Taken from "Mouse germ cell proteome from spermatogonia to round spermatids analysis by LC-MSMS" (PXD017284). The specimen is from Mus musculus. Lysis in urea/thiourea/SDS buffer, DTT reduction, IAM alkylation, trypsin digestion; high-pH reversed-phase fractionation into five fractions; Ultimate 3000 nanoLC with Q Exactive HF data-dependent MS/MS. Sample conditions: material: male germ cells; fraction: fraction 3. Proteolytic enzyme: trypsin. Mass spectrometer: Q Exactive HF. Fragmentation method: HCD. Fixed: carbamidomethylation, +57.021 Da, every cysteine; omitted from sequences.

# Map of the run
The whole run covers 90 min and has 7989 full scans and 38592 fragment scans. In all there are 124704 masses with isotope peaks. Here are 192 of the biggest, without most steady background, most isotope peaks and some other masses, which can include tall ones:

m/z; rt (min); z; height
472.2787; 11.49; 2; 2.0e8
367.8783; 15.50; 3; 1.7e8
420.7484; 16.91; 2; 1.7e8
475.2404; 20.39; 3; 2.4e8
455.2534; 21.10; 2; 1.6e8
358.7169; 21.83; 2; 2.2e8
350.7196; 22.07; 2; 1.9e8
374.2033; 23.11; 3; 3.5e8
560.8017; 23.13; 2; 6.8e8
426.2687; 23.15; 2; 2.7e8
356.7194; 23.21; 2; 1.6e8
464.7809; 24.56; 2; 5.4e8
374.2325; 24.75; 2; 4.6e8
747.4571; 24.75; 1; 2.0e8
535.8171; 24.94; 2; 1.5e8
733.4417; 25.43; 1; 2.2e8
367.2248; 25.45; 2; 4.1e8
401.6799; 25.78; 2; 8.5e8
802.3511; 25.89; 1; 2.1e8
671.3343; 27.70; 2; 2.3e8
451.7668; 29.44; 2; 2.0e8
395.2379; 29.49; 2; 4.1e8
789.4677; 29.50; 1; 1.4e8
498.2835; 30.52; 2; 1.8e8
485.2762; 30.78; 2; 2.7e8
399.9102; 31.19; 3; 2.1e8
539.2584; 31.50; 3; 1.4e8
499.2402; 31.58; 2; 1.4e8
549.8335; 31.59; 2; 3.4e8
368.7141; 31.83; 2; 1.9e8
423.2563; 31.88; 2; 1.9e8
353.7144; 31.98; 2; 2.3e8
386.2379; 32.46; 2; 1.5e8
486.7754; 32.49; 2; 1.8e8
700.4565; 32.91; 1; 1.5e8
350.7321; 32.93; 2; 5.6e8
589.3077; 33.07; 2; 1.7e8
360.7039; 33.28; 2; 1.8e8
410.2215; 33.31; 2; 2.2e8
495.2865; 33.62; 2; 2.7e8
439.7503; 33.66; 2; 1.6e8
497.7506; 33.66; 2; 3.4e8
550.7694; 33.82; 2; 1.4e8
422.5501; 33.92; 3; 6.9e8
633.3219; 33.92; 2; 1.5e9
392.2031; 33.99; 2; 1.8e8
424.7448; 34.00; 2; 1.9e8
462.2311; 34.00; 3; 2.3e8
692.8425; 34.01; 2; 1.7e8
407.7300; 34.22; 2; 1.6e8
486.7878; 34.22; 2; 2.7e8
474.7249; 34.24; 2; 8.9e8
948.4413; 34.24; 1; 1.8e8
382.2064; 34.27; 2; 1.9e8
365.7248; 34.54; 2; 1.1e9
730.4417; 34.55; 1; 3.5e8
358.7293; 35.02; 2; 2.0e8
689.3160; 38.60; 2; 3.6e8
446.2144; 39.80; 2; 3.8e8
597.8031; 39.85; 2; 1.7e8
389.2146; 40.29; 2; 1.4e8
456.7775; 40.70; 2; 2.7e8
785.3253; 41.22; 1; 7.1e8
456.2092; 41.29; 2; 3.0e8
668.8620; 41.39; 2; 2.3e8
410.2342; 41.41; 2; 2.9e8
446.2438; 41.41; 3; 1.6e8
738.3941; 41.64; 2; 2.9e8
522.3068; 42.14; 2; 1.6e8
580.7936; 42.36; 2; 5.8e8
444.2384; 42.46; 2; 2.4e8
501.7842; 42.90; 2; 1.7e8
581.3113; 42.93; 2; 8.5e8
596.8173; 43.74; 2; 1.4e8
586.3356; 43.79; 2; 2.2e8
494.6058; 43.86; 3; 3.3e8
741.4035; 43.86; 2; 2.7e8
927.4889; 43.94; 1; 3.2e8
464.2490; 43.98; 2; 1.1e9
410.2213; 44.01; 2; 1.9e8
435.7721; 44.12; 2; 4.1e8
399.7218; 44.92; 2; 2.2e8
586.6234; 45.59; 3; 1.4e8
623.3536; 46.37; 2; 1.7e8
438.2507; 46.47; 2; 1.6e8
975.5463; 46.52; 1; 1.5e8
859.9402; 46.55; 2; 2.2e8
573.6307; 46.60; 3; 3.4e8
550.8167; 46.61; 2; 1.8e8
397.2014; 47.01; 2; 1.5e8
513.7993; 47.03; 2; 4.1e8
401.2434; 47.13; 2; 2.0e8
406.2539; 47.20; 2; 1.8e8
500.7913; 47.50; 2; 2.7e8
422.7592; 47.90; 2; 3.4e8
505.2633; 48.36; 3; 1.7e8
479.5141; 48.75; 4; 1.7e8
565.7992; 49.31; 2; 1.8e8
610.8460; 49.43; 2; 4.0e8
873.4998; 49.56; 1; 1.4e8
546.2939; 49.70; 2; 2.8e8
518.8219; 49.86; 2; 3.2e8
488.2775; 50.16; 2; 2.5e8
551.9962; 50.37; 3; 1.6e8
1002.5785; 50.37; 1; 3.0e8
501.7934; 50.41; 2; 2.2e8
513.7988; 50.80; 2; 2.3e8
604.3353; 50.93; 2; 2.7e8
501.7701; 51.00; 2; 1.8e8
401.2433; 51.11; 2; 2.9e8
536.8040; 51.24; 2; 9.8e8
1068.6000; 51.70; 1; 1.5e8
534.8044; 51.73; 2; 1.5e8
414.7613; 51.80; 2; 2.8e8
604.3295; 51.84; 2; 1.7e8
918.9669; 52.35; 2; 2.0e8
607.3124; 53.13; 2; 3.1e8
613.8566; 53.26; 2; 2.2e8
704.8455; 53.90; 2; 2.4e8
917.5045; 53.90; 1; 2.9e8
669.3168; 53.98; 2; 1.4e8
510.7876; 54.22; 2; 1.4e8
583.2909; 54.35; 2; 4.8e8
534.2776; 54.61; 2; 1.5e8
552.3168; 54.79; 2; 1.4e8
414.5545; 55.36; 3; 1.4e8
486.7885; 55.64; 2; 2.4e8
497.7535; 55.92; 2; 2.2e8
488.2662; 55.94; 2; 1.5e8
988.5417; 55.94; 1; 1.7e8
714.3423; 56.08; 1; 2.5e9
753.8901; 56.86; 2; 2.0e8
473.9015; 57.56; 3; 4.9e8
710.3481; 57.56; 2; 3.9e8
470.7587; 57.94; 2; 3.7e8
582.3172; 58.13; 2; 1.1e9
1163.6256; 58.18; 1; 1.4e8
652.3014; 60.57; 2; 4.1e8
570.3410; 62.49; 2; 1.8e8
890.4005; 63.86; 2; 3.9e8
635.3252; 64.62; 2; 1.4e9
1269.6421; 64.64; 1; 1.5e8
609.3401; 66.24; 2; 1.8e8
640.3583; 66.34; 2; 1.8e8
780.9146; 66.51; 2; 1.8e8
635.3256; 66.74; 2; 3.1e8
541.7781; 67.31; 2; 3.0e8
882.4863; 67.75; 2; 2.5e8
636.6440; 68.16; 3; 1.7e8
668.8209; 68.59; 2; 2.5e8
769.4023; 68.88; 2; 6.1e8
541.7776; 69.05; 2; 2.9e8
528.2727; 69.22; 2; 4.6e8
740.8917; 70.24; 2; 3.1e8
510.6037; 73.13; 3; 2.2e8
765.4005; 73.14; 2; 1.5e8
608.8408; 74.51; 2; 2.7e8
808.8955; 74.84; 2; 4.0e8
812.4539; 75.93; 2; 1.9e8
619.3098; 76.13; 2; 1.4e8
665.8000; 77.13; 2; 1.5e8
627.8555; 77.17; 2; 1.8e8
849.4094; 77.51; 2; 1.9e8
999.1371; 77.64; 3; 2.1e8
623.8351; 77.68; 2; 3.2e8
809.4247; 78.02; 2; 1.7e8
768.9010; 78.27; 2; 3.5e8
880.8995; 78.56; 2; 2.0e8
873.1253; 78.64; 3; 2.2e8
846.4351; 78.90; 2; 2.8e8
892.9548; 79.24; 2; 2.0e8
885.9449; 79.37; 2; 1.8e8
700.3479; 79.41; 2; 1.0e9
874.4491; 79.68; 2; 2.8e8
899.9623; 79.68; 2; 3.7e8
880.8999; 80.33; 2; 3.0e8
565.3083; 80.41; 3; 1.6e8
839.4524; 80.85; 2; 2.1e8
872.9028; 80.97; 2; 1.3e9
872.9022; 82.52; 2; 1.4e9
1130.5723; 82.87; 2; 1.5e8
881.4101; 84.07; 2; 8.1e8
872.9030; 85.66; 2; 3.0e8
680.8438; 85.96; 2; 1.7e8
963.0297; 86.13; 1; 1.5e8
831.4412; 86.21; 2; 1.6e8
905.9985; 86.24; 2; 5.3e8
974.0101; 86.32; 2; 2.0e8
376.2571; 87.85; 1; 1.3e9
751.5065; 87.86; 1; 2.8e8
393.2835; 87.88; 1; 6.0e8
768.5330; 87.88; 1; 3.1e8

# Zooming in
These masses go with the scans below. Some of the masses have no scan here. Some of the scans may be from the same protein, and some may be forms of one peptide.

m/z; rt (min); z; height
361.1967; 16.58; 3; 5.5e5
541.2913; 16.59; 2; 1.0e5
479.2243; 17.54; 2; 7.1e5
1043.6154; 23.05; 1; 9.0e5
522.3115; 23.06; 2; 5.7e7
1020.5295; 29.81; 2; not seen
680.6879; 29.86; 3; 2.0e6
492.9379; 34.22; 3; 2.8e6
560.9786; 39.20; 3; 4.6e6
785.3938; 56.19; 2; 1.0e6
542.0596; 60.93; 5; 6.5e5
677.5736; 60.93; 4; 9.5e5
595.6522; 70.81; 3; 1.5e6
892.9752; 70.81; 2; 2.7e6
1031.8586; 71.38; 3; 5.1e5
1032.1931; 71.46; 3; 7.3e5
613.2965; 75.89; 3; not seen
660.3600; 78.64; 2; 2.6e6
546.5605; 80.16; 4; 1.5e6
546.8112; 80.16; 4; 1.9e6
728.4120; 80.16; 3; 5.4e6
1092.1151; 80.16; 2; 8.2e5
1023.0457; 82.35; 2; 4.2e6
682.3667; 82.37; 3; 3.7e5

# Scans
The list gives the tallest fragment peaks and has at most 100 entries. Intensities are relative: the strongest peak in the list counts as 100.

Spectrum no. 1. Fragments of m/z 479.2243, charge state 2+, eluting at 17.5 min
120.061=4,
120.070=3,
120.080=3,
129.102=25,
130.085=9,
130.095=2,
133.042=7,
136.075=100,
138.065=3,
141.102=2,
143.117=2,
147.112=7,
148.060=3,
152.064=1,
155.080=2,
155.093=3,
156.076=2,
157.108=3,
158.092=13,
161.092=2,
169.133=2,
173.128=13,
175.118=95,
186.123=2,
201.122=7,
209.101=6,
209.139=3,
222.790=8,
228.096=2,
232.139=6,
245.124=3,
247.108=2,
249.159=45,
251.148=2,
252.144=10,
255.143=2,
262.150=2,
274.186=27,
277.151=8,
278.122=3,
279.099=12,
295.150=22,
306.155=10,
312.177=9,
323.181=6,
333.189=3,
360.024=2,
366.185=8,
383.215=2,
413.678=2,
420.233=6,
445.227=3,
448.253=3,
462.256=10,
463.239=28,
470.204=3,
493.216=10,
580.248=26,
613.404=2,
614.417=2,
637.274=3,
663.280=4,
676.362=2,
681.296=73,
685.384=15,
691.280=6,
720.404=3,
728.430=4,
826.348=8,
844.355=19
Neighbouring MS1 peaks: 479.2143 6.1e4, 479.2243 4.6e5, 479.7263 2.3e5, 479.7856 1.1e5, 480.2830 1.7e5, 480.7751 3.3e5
Peak assignments: 175.118 y1+ +R | 262.150 y2+ +S | 333.189 y3+ +A | 493.216 y4+ +C | 580.248 y5+ +S | 681.296 y6+ +T | 844.355 y7+ +Y | 277.151 b2+ +LY | 157.108 y1-H2O+ | 158.092 y1-NH3+ | 245.124 y2-NH3+ | 663.280 y6-H2O+ | 826.348 y7-H2O+ | 413.678 y7-H2O++ | 249.159 a2+ | 133.042 immonium C(cam) | 136.075 immonium Y
Possible sequences:
#1 LYTSCASR (confidence 0.99)

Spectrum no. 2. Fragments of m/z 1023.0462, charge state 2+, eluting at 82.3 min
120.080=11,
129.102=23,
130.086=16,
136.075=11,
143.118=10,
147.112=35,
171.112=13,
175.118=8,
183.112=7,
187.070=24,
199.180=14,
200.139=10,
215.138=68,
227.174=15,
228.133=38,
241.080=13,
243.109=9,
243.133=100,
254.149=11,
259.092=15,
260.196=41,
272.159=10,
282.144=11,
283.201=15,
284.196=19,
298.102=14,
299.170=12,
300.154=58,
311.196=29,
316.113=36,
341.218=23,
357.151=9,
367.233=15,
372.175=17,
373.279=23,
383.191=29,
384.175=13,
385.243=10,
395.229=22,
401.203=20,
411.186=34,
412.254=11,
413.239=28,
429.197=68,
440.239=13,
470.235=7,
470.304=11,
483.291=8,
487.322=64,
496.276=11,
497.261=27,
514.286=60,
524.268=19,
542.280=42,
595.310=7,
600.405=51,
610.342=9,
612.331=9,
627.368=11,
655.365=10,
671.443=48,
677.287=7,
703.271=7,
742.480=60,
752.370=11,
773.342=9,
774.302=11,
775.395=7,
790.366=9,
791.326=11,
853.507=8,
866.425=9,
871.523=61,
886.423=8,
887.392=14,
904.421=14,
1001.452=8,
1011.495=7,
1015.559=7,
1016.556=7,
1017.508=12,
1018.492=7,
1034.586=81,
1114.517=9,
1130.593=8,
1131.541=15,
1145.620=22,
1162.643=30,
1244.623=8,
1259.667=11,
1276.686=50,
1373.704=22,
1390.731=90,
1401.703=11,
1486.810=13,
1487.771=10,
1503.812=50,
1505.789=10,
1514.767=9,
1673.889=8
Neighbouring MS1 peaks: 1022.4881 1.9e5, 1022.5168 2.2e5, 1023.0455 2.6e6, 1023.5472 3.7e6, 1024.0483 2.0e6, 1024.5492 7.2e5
Peak assignments: 147.112 y1+ +K | 260.196 y2+ +L | 373.279 y3+ +L | 487.322 y4+ +N | 600.405 y5+ +L | 671.443 y6+ +A | 742.480 y7+ +A | 871.523 y8+ +E | 1034.586 y9+ +Y | 1162.643 y10+ +Q | 1276.686 y11+ +N | 1390.731 y12+ +N | 1503.812 y13+ +L | 243.133 b2+ +LE | 372.175 b3+ +E | 429.197 b4+ +G | 542.280 b5+ +L | 655.365 b6+ +L | 129.102 y1-H2O+ | 130.086 y1-NH3+ | 853.507 y8-H2O+ | 1145.620 y10-NH3+ | 1259.667 y11-NH3+ | 1373.704 y12-NH3+ | 411.186 b4-H2O+ | 524.268 b5-H2O+ | 866.425 b8-NH3+ | 215.138 a2+ | 401.203 a4+ | 514.286 a5+ | 627.368 a6+ | 143.118 int GL-CO | 171.112 int GL | 187.070 int EG | 199.180 int LL-CO | 200.139 int LN-CO | 227.174 int LL | 228.133 int LN | 241.080 int EE-H2O | 243.109 int NQ | 259.092 int EE | 282.144 int EGL-H2O | 284.196 int GLL | 298.102 int EEG-H2O | 299.170 int ALN | 300.154 int EGL | 316.113 int EEG | 341.218 int LLN | 357.151 int NNQ | 412.254 int ALNL | 413.239 int EGLL | 470.235 int LNNQ | 136.075 immonium Y
Possible sequences:
#1 LEEGLLNNQYEAALNLLK (confidence 0.99)

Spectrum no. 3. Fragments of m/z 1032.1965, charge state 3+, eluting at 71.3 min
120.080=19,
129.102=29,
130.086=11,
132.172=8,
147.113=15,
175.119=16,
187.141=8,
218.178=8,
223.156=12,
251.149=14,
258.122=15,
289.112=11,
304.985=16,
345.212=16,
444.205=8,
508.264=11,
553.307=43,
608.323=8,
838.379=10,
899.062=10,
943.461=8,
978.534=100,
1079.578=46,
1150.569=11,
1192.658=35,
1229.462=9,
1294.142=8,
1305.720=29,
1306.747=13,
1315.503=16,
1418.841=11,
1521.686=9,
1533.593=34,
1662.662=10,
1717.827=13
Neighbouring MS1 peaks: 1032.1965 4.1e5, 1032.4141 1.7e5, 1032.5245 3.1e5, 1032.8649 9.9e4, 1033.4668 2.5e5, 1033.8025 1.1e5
Peak assignments: 175.119 y1+ +R | 553.307 y5+ | 978.534 y9+ | 1079.578 y10+ +T | 1192.658 y11+ +L | 1418.841 y13+ +LL | 258.122 b2+ +AW | 508.264 b4+ +LH | 838.379 b7+ +NSE | 223.156 int LH-CO | 251.149 int LH
Possible sequences:
#1 AWLHNSETDQENIHLLLTPQSLPPPSR isolated at M+1 (confidence 0.80)
#2 AWLHNSETDQEN[+0.9840]IHLLLTPQSLPPPSR (confidence 0.05)
Either deamidation, or the instrument picked a heavier isotope.

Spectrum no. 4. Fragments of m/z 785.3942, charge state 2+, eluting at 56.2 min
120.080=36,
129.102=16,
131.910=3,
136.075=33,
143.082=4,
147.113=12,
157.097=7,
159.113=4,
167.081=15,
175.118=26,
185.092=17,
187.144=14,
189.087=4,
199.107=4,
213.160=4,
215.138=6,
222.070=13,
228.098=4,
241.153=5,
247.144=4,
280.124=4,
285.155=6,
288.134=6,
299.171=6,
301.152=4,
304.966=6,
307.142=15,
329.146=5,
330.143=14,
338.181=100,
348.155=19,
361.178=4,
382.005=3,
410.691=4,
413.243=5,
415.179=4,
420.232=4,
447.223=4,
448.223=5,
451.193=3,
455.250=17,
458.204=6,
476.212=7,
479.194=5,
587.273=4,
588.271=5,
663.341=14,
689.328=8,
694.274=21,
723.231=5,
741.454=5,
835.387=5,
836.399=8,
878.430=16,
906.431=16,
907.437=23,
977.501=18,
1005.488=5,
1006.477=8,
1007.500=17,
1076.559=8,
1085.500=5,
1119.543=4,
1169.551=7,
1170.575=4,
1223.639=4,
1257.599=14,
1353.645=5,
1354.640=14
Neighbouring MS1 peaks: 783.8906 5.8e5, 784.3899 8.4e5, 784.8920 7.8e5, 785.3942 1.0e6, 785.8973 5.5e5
Peak assignments: 175.118 y1+ +R | 338.181 y2+ +Y | 663.341 y5+ +PLN[+0.9840] | 878.430 y7+ +SQ | 977.501 y8+ +V | 1076.559 y9+ +V | 1223.639 y10+ +F | 189.087 b2+ +ST | 907.437 b9+ | 228.098 b3-H2O+ | 329.146 b4-H2O+ | 476.212 b5-H2O+ | 247.144 int FV | 120.080 immonium F | 136.075 immonium Y
Possible sequences:
#1 STGTFVVSQPLN[+0.9840]YR (confidence 0.99)

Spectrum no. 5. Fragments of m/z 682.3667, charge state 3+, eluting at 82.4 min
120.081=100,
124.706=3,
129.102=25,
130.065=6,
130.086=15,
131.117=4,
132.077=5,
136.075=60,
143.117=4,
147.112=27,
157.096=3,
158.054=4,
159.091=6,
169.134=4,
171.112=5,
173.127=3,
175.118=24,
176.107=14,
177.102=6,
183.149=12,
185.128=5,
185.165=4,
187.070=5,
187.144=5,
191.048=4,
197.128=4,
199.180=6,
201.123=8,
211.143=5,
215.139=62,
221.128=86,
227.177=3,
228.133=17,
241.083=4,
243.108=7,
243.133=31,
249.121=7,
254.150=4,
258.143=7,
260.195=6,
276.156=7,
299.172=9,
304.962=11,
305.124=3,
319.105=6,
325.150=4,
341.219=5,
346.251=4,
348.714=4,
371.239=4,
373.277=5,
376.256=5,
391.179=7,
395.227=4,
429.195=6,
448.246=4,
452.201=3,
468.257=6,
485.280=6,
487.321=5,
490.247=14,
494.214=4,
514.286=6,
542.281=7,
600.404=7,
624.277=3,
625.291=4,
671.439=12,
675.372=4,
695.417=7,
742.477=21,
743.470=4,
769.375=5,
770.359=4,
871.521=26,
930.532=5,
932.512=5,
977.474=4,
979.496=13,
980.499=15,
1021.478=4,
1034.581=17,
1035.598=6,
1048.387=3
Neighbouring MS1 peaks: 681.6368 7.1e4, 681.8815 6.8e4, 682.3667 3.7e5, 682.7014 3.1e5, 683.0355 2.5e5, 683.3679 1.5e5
Same neutral mass as scan 2, at another charge and at about the same time. The peaks in common include that scan's y2+, y3+, y4+, y5+, y6+, y7+, y8+ and y9+.
Peak assignments: 147.112 y1+ +K | 260.195 y2+ +L | 373.277 y3+ +L | 187.144 y3++ | 487.321 y4+ +N | 600.404 y5+ +L | 671.439 y6+ +A | 742.477 y7+ +A | 871.521 y8+ +E | 1034.581 y9+ +Y | 243.133 b2+ +LE | 429.195 b4+ +EG | 542.281 b5+ +L | 129.102 y1-H2O+ | 130.086 y1-NH3+ | 215.139 a2+ | 514.286 a5+ | 299.172 int ALN | 341.219 int LLN | 136.075 immonium Y
Possible sequences:
#1 LEEGLLNNQYEAALNLLK (confidence 0.99)

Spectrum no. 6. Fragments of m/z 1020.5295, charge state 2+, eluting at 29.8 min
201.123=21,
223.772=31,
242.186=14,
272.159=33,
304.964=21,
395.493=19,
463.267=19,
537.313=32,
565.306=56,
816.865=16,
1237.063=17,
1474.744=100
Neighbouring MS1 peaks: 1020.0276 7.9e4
Peak assignments: 1474.744 y13+ | 201.123 b2+ +SL | 272.159 b3+ +A | 565.306 b6+ +VGH | 242.186 y2-H2O+ | 537.313 a6+
Possible sequences:
#1 SLAVGHPGYISHDKETSIK isolated at M+1 (confidence 0.60)

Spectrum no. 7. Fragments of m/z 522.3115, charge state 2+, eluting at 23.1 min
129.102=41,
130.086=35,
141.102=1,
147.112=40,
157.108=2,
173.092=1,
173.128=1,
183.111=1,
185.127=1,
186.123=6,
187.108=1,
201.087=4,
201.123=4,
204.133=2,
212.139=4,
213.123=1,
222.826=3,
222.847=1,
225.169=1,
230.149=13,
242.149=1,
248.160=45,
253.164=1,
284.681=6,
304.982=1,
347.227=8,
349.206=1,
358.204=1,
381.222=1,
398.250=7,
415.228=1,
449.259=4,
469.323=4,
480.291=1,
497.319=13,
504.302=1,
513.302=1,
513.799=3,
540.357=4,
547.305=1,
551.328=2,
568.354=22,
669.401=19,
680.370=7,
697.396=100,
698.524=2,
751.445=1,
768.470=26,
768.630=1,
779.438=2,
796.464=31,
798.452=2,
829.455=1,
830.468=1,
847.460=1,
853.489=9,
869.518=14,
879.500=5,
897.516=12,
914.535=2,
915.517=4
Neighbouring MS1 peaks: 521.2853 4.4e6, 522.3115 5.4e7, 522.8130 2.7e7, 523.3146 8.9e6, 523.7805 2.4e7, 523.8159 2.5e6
Peak assignments: 147.112 y1+ +K | 248.160 y2+ +T | 347.227 y3+ +V | 547.305 y5+ +AE | 398.250 b3+ +RLQ | 497.319 b4+ +V | 568.354 b5+ +A | 284.681 b5++ | 697.396 b6+ +E | 796.464 b7+ +V | 897.516 b8+ +T | 449.259 b8++ | 129.102 y1-H2O+ | 130.086 y1-NH3+ | 230.149 y2-H2O+ | 253.164 b2-NH3+ | 381.222 b3-NH3+ | 480.291 b4-NH3+ | 551.328 b5-NH3+ | 680.370 b6-NH3+ | 779.438 b7-NH3+ | 879.500 b8-H2O+ | 469.323 a4+ | 540.357 a5+ | 669.401 a6+ | 768.470 a7+ | 869.518 a8+ | 513.302 precursor-H2O++ | 513.799 precursor-NH3++ | 173.092 int AE-CO | 173.128 int VT-CO | 183.111 int VT-H2O | 201.087 int AE | 201.123 int VT | 242.149 int LQ
Possible sequences:
#1 RLQVAEVTK (confidence 0.99)

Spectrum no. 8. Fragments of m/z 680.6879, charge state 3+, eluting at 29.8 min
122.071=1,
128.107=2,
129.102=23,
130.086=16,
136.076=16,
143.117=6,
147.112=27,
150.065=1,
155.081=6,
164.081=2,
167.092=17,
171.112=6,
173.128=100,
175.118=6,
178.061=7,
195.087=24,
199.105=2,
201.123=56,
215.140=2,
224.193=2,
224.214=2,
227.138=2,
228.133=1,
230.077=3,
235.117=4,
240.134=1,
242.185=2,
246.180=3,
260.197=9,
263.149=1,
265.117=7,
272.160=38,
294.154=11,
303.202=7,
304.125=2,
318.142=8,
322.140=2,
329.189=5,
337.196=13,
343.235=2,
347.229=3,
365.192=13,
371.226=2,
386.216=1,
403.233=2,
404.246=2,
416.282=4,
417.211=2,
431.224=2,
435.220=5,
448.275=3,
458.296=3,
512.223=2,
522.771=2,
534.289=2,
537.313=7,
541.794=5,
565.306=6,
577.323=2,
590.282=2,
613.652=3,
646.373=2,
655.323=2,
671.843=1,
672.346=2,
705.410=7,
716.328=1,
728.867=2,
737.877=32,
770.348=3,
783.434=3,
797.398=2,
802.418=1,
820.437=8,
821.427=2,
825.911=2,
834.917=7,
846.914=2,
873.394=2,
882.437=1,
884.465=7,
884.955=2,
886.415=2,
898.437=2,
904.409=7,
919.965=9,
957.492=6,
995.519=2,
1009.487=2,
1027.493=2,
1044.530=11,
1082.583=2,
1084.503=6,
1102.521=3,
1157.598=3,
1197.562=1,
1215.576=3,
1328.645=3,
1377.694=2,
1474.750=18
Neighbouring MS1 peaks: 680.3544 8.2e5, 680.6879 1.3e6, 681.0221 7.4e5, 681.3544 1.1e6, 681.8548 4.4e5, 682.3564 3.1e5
Peak assignments: 147.112 y1+ +K | 260.197 y2+ +I | 347.229 y3+ +S | 448.275 y4+ +T | 577.323 y5+ +E | 705.410 y6+ +K | 820.437 y7+ +D | 957.492 y8+ +H | 1044.530 y9+ +S | 522.771 y9++ | 1157.598 y10+ +I | 1377.694 y12+ +GY | 1474.750 y13+ +P | 737.877 y13++ | 834.917 y15++ +GH | 884.465 y16++ +V | 919.965 y17++ +A | 613.652 y17+++ | 201.123 b2+ +SL | 272.160 b3+ +A | 371.226 b4+ +V | 565.306 b6+ +GH | 882.437 b9+ +PGY | 995.519 b10+ +I | 541.794 b11++ +S | 846.914 b16++ | 129.102 y1-H2O+ | 130.086 y1-NH3+ | 242.185 y2-H2O+ | 802.418 y7-H2O+ | 1027.493 y9-NH3+ | 728.867 y13-H2O++ | 797.398 y14-H2O++ | 825.911 y15-H2O++ | 173.128 a2+ | 343.235 a4+ | 537.313 a6+ | 143.117 int AV-CO | 155.081 int PG | 167.092 int GH-CO | 171.112 int AV | 195.087 int GH | 228.133 int AVG | 235.117 int HP | 294.154 int VGH | 318.142 int PGY | 365.192 int AVGH | 431.224 int PGYI | 136.076 immonium Y
Possible sequences:
#1 SLAVGHPGYISHDKETSIK isolated at M+1 (confidence 0.99)

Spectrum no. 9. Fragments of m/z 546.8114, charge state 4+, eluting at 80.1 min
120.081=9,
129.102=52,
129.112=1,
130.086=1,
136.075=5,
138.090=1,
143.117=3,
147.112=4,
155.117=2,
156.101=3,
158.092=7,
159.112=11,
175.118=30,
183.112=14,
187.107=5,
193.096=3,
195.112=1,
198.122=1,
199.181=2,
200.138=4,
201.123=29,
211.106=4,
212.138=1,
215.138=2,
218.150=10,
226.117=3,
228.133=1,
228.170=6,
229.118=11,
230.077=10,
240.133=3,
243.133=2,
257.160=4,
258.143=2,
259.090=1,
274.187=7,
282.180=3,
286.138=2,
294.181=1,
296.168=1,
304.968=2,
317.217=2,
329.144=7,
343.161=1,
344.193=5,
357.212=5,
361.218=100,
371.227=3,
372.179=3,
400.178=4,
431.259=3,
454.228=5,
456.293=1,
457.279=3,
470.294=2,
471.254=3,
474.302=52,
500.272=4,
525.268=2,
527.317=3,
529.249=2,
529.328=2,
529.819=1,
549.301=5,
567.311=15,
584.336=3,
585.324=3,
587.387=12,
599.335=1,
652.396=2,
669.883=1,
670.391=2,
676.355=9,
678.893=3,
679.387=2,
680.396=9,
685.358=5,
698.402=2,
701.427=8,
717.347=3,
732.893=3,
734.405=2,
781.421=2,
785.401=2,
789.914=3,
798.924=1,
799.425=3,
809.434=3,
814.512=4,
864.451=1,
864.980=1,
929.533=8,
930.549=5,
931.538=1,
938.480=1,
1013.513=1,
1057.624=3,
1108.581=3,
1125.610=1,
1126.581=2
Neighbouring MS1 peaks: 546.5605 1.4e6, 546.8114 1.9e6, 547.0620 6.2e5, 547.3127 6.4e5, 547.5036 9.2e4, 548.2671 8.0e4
Peak assignments: 175.118 y1+ +R | 274.187 y2+ +V | 361.218 y3+ +S | 474.302 y4+ +L | 587.387 y5+ +L | 701.427 y6+ +N | 814.512 y7+ +I | 929.533 y8+ +D | 1057.624 y9+ +K | 529.328 y9++ | 678.893 y12++ +EGL | 229.118 b2+ +EV | 585.324 b5+ +VKE | 698.402 b6+ +L | 1013.513 b9+ +EEG | 1126.581 b10+ +L | 685.358 b12++ +KD | 798.924 b14++ +IN | 158.092 y1-NH3+ | 257.160 y2-NH3+ | 344.193 y3-NH3+ | 456.293 y4-H2O+ | 457.279 y4-NH3+ | 669.883 y12-H2O++ | 734.405 y13-H2O++ | 211.106 b2-H2O+ | 567.311 b5-H2O+ | 680.396 b6-H2O+ | 809.434 b7-H2O+ | 938.480 b8-H2O+ | 1108.581 b10-H2O+ | 676.355 b12-H2O++ | 732.893 b13-H2O++ | 789.914 b14-H2O++ | 201.123 a2+ | 159.112 int SV-CO | 187.107 int SV | 200.138 int IN-CO | 215.138 int EL-CO | 228.133 int IN | 228.170 int VK | 240.133 int KE-H2O | 243.133 int EL | 258.143 int KE | 259.090 int EE | 343.161 int DIN | 357.212 int VKE | 371.227 int KEL | 470.294 int VKEL | 471.254 int KDIN | 500.272 int KELE | 129.112 immonium R | 799.425 b14++ 13C
Possible sequences:
#1 EVVKELEEGLKDINLLSVR isolated at M+1 (confidence 0.99)

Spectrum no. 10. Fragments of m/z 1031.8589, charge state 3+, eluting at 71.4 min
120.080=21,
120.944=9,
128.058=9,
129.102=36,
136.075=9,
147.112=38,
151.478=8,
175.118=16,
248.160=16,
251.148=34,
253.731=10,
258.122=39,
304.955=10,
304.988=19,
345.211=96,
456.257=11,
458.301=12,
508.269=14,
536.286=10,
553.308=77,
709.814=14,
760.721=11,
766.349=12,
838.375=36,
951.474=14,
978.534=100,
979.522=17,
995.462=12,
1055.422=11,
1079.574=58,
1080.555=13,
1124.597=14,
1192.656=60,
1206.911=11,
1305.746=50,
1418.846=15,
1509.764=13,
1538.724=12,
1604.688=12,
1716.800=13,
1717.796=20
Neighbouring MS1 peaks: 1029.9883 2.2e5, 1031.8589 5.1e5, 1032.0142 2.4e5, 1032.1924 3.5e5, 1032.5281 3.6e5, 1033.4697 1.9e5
Peak assignments: 175.118 y1+ +R | 456.257 y4+ +PPS | 553.308 y5+ +P | 978.534 y9+ | 1079.574 y10+ +T | 1192.656 y11+ +L | 1305.746 y12+ +L | 1418.846 y13+ +L | 258.122 b2+ +AW | 508.269 b4+ +LH | 838.375 b7+ +NSE | 951.474 b16++ | 536.286 y5-NH3+ | 251.148 int LH
Possible sequences:
#1 AWLHNSETDQENIHLLLTPQSLPPPSR (confidence 0.90)

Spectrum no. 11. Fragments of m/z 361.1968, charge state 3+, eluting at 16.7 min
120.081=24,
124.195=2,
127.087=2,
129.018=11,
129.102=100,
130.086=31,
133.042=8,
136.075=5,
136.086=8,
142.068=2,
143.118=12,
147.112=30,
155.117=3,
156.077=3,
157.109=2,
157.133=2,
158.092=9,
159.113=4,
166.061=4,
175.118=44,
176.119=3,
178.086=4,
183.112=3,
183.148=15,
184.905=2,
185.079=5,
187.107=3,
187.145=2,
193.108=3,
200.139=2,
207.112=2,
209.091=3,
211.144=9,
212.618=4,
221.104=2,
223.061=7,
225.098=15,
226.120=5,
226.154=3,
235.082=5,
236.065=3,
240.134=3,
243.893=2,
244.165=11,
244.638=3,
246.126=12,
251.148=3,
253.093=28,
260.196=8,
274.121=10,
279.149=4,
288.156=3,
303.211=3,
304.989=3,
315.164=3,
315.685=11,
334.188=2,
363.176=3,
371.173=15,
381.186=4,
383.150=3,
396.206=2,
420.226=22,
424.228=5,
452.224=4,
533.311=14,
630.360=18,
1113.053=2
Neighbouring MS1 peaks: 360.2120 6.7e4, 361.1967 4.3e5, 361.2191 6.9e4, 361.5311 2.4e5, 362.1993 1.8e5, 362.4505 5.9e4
Peak assignments: 147.112 y1+ +K | 260.196 y2+ +L | 420.226 y3+ +C | 533.311 y4+ +I | 630.360 y5+ +P | 315.685 y5++ | 200.139 b2+ +AK | 315.164 b3+ +D | 452.224 b4+ +H | 129.102 y1-H2O+ | 130.086 y1-NH3+ | 183.112 b2-NH3+ | 424.228 a4+ | 371.173 int PIC | 381.186 int KDH | 133.042 immonium C(cam)
Possible sequences:
#1 AKDHPICLK (confidence 0.99)

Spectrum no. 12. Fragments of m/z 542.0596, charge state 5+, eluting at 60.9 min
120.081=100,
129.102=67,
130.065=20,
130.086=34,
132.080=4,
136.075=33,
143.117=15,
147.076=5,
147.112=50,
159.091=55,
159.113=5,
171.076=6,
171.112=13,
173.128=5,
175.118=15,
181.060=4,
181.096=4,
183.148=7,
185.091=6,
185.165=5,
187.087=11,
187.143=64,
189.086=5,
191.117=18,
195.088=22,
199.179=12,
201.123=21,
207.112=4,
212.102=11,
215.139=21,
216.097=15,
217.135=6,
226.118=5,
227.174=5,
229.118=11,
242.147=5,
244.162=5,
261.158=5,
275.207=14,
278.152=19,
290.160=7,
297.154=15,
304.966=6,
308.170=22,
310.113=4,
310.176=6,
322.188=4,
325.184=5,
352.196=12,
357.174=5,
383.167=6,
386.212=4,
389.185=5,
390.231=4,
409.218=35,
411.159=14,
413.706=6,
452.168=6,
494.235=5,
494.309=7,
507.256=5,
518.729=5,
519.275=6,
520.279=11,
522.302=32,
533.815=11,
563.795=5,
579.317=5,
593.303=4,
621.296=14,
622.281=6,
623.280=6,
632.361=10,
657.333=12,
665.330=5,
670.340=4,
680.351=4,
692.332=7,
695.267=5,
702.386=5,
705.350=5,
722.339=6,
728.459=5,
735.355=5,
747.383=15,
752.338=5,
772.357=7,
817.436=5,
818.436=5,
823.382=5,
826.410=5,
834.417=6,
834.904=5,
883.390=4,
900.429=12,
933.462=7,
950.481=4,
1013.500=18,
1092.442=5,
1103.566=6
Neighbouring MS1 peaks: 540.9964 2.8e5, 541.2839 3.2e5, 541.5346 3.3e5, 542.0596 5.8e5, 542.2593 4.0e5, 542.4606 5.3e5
Peak assignments: 147.112 y1+ +K | 275.207 y2+ +K | 390.231 y3+ +D | 519.275 y4+ +E | 632.361 y5+ +L | 747.383 y6+ +D | 933.462 y7+ +W | 1103.566 y9+ +GL | 834.417 y14++ | 411.159 b4+ | 621.296 b6+ +PI | 752.338 b7+ +M | 823.382 b8+ +A | 129.102 y1-H2O+ | 130.086 y1-NH3+ | 308.170 y5-NH3++ | 189.086 a2+ | 383.167 a4+ | 593.303 a6+ | 216.097 int AGS | 310.113 int DGH | 452.168 int PCGH | 159.091 immonium W | 520.279 y4+ 13C
Possible sequences:
#1 TDGHPIMAAGSPCGHIGLWDLEDKK isolated at M+1 (confidence 0.99)

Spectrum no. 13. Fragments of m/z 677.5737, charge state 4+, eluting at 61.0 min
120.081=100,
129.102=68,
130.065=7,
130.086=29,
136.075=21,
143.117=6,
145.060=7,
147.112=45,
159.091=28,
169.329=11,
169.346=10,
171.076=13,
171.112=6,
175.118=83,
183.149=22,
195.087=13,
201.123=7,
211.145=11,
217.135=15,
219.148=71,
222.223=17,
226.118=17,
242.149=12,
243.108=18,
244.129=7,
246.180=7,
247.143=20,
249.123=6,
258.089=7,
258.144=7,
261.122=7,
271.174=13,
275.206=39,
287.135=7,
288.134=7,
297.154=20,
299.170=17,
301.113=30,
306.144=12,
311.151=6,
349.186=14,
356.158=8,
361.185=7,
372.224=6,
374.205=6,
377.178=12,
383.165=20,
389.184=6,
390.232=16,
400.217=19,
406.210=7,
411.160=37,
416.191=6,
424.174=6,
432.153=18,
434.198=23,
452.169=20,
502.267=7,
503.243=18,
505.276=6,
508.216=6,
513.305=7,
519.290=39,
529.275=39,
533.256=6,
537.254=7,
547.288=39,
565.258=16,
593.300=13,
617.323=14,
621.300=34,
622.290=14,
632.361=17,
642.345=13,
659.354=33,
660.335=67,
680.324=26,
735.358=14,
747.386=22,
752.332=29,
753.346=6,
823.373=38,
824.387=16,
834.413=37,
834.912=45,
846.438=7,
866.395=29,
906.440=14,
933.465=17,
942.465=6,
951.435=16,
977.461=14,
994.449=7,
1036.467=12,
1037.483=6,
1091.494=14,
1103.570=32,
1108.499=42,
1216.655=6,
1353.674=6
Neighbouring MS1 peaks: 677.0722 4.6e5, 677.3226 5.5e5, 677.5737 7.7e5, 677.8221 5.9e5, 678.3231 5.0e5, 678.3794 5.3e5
Peak assignments: 147.112 y1+ +K | 275.206 y2+ +K | 390.232 y3+ +D | 632.361 y5+ +LE | 747.386 y6+ +D | 933.465 y7+ +W | 1103.570 y9+ +GL | 1216.655 y10+ +I | 834.413 y14++ | 906.440 y16++ +GS | 411.160 b4+ | 508.216 b5+ +P | 621.300 b6+ +I | 311.151 b6++ | 752.332 b7+ +M | 823.373 b8+ +A | 951.435 b10+ +AG | 129.102 y1-H2O+ | 130.086 y1-NH3+ | 372.224 y3-H2O+ | 383.165 a4+ | 593.300 a6+ | 287.135 int AAGS | 452.169 int PCGH | 565.258 int PCGHI | 159.091 immonium W | 834.912 y14++ 13C
Possible sequences:
#1 TDGHPIMAAGSPCGHIGLWDLEDKK isolated at M+2 (confidence 0.99)

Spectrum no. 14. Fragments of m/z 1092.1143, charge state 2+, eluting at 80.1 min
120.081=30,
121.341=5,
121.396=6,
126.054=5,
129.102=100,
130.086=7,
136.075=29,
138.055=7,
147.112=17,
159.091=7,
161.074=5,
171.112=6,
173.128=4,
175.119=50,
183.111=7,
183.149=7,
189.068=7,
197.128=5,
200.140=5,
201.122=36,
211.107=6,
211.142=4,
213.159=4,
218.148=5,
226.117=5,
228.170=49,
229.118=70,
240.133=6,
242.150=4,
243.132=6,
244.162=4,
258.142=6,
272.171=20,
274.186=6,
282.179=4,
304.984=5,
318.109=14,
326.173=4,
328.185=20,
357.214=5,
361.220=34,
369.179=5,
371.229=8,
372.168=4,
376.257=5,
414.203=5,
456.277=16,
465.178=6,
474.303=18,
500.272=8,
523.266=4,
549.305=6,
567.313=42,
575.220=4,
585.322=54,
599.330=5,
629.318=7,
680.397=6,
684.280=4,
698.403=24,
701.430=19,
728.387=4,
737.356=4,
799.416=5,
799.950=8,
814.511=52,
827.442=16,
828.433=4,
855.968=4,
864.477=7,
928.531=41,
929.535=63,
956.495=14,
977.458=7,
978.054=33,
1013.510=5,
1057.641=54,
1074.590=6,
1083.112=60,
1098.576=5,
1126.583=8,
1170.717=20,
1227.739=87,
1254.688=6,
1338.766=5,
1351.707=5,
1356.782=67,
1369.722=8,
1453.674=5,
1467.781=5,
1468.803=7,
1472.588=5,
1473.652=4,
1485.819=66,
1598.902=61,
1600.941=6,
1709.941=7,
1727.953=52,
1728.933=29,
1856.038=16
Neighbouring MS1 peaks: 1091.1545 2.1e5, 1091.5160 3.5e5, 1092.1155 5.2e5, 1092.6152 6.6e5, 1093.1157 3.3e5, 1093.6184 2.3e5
Peak assignments: 175.119 y1+ +R | 274.186 y2+ +V | 361.220 y3+ +S | 474.303 y4+ +L | 701.430 y6+ +NL | 814.511 y7+ +I | 929.535 y8+ +D | 1057.641 y9+ +K | 1170.717 y10+ +L | 1227.739 y11+ +G | 1356.782 y12+ +E | 1485.819 y13+ +E | 1598.902 y14+ +L | 799.950 y14++ | 1727.953 y15+ +E | 864.477 y15++ | 1856.038 y16+ +K | 928.531 y16++ | 978.054 y17++ +V | 229.118 b2+ +EV | 328.185 b3+ +V | 456.277 b4+ +K | 585.322 b5+ +E | 698.403 b6+ +L | 827.442 b7+ +E | 956.495 b8+ +E | 1013.510 b9+ +G | 1126.583 b10+ +L | 1254.688 b11+ +K | 1369.722 b12+ +D | 1709.941 b15+ +INL | 1338.766 y12-H2O+ | 1468.803 y13-NH3+ | 855.968 y15-NH3++ | 211.107 b2-H2O+ | 567.313 b5-H2O+ | 680.397 b6-H2O+ | 1351.707 b12-H2O+ | 201.122 a2+ | 1083.112 precursor-H2O++ | 171.112 int GL | 228.170 int VK | 240.133 int KE-H2O | 243.132 int EL | 258.142 int KE | 357.214 int VKE | 371.229 int KEL | 500.272 int KELE
Possible sequences:
#1 EVVKELEEGLKDINLLSVR (confidence 0.99)

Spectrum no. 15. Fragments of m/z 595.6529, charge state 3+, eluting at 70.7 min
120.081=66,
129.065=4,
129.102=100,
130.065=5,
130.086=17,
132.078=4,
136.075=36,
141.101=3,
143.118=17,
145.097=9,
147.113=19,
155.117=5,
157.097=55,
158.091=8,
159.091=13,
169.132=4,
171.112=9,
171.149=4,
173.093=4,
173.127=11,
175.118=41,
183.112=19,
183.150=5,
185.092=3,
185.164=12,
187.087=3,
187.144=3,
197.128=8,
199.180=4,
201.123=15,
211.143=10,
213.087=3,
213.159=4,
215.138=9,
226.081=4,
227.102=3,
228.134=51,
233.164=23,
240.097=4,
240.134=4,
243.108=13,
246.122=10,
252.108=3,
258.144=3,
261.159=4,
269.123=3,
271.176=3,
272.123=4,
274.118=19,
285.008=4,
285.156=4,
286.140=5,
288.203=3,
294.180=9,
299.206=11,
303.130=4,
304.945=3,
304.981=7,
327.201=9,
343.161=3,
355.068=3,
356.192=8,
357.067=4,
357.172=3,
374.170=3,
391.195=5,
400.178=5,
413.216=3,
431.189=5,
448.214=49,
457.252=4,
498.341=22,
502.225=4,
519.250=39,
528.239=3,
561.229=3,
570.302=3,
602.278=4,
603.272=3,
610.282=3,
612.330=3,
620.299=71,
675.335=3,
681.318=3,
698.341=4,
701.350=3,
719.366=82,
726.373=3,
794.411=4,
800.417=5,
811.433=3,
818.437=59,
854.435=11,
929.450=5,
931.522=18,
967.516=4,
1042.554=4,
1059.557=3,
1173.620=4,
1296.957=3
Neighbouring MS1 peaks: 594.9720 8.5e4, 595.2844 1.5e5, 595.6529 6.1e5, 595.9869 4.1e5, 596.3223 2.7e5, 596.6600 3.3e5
Peak assignments: 175.118 y1+ +R | 391.195 y3+ +SE | 448.214 y4+ +G | 519.250 y5+ +A | 620.299 y6+ +T | 719.366 y7+ +V | 818.437 y8+ +V | 931.522 y9+ +L | 1173.620 y11+ +NQ | 157.097 b2+ +GV | 228.134 b3+ +A | 327.201 b4+ +V | 612.330 b7+ +DGL | 726.373 b8+ +N | 854.435 b9+ +Q | 967.516 b10+ +L | 158.091 y1-NH3+ | 374.170 y3-NH3+ | 431.189 y4-NH3+ | 502.225 y5-NH3+ | 603.272 y6-NH3+ | 701.350 y7-H2O+ | 800.417 y8-H2O+ | 1042.554 y10-NH3+ | 129.102 a2+ | 299.206 a4+ | 129.065 int AG | 143.118 int VA-CO | 145.097 int TA-CO | 171.112 int VA | 173.093 int TA | 173.127 int VT-CO | 183.112 int VT-H2O | 185.164 int LV-CO | 201.123 int VT | 213.159 int LV | 243.108 int NQ | 272.123 int VDG | 285.156 int GLN | 286.140 int AVD | 343.161 int AVDG | 356.192 int LNQ | 413.216 int GLNQ
Possible sequences:
#1 GVAVDGLNQLVVTAGSER (confidence 0.99)

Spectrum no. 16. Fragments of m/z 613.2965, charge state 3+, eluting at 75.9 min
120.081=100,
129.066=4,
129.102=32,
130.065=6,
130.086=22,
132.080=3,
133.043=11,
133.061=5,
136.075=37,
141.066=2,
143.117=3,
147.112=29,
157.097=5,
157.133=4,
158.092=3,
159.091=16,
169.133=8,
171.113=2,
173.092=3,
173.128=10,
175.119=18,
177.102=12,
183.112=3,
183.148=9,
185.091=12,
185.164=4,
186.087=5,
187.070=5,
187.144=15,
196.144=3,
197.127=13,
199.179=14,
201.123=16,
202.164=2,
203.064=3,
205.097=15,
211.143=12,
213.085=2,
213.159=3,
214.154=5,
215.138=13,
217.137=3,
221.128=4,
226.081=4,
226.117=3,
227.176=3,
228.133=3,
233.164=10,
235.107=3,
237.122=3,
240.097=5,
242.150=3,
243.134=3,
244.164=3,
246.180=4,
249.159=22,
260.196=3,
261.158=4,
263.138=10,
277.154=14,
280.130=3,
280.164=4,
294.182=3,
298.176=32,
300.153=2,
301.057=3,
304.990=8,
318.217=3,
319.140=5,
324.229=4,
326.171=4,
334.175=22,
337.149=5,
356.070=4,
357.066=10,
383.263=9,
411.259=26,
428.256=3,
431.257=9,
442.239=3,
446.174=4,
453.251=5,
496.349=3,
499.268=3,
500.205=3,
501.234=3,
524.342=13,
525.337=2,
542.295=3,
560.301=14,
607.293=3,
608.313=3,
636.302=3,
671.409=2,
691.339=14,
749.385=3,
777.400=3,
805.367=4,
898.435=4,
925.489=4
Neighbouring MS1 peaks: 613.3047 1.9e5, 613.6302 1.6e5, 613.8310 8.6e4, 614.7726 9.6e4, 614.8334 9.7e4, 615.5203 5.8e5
Peak assignments: 147.112 y1+ +K | 246.180 y2+ +V | 431.257 y4+ +NA | 560.301 y5+ +E | 691.339 y6+ +M | 185.091 b2+ +SP | 298.176 b3+ +L | 411.259 b4+ +I | 524.342 b5+ +I | 671.409 b6+ +F | 129.102 y1-H2O+ | 130.086 y1-NH3+ | 542.295 y5-H2O+ | 280.164 b3-H2O+ | 157.097 a2+ | 383.263 a4+ | 496.349 a5+ | 607.293 precursor-H2O+++ | 324.229 int PLI | 120.081 immonium F | 133.043 immonium C(cam)
Possible sequences:
#1 SPLIIFSDCNMENAVK (confidence 0.99)

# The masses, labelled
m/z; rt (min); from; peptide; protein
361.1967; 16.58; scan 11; AKDHPICLK; M1ap
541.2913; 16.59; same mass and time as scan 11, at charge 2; AKDHPICLK; M1ap
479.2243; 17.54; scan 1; LYTSCASR; M1ap
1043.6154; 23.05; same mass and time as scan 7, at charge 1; RLQVAEVTK; M1ap
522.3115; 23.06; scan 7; RLQVAEVTK; M1ap
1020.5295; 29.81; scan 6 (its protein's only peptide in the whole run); SLAVGHPGYISHDKETSIK isolated at M+1 (uncertain); Flcn, if the peptide is right (rests on one peptide)
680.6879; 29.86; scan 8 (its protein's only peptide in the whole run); SLAVGHPGYISHDKETSIK isolated at M+1; Flcn (rests on one peptide)
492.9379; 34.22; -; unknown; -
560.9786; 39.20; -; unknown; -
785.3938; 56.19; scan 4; STGTFVVSQPLN[+0.9840]YR; Aldh9a1
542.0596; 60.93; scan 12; TDGHPIMAAGSPCGHIGLWDLEDKK isolated at M+1; Wdr36
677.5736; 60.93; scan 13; TDGHPIMAAGSPCGHIGLWDLEDKK isolated at M+2; Wdr36
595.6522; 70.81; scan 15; GVAVDGLNQLVVTAGSER; Wdr36
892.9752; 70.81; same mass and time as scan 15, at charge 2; GVAVDGLNQLVVTAGSER; Wdr36
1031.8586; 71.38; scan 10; AWLHNSETDQENIHLLLTPQSLPPPSR; M1ap
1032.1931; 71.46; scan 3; AWLHNSETDQENIHLLLTPQSLPPPSR isolated at M+1 (uncertain); M1ap
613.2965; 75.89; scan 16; SPLIIFSDCNMENAVK; Aldh9a1
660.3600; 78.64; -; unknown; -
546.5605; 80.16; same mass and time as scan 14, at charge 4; EVVKELEEGLKDINLLSVR; M1ap
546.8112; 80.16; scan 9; EVVKELEEGLKDINLLSVR isolated at M+1; M1ap
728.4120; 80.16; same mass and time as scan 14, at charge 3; EVVKELEEGLKDINLLSVR; M1ap
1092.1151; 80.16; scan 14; EVVKELEEGLKDINLLSVR; M1ap
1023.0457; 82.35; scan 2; LEEGLLNNQYEAALNLLK; Wdr36
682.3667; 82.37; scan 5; LEEGLLNNQYEAALNLLK; Wdr36

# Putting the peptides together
- Scans 1, 3, 7, 9, 10, 11 and 14: 5 peptides of Meiosis 1 arrest protein (M1ap, Q9Z0E1). These scans cover residues 153-180, 225-260 and 463-470 of its 529 residues.
- Scans 2, 5, 12, 13 and 15: 3 peptides of WD repeat domain 36 (Wdr36, Q3TAQ9). These scans cover residues 246-270, 492-509 and 779-796 of its 899 residues.
- Scans 4 and 16: 2 peptides of 4-trimethylaminobutyraldehyde dehydrogenase (Aldh9a1, Q9JLJ2). These scans cover residues 2-15 and 259-274 of its 494 residues.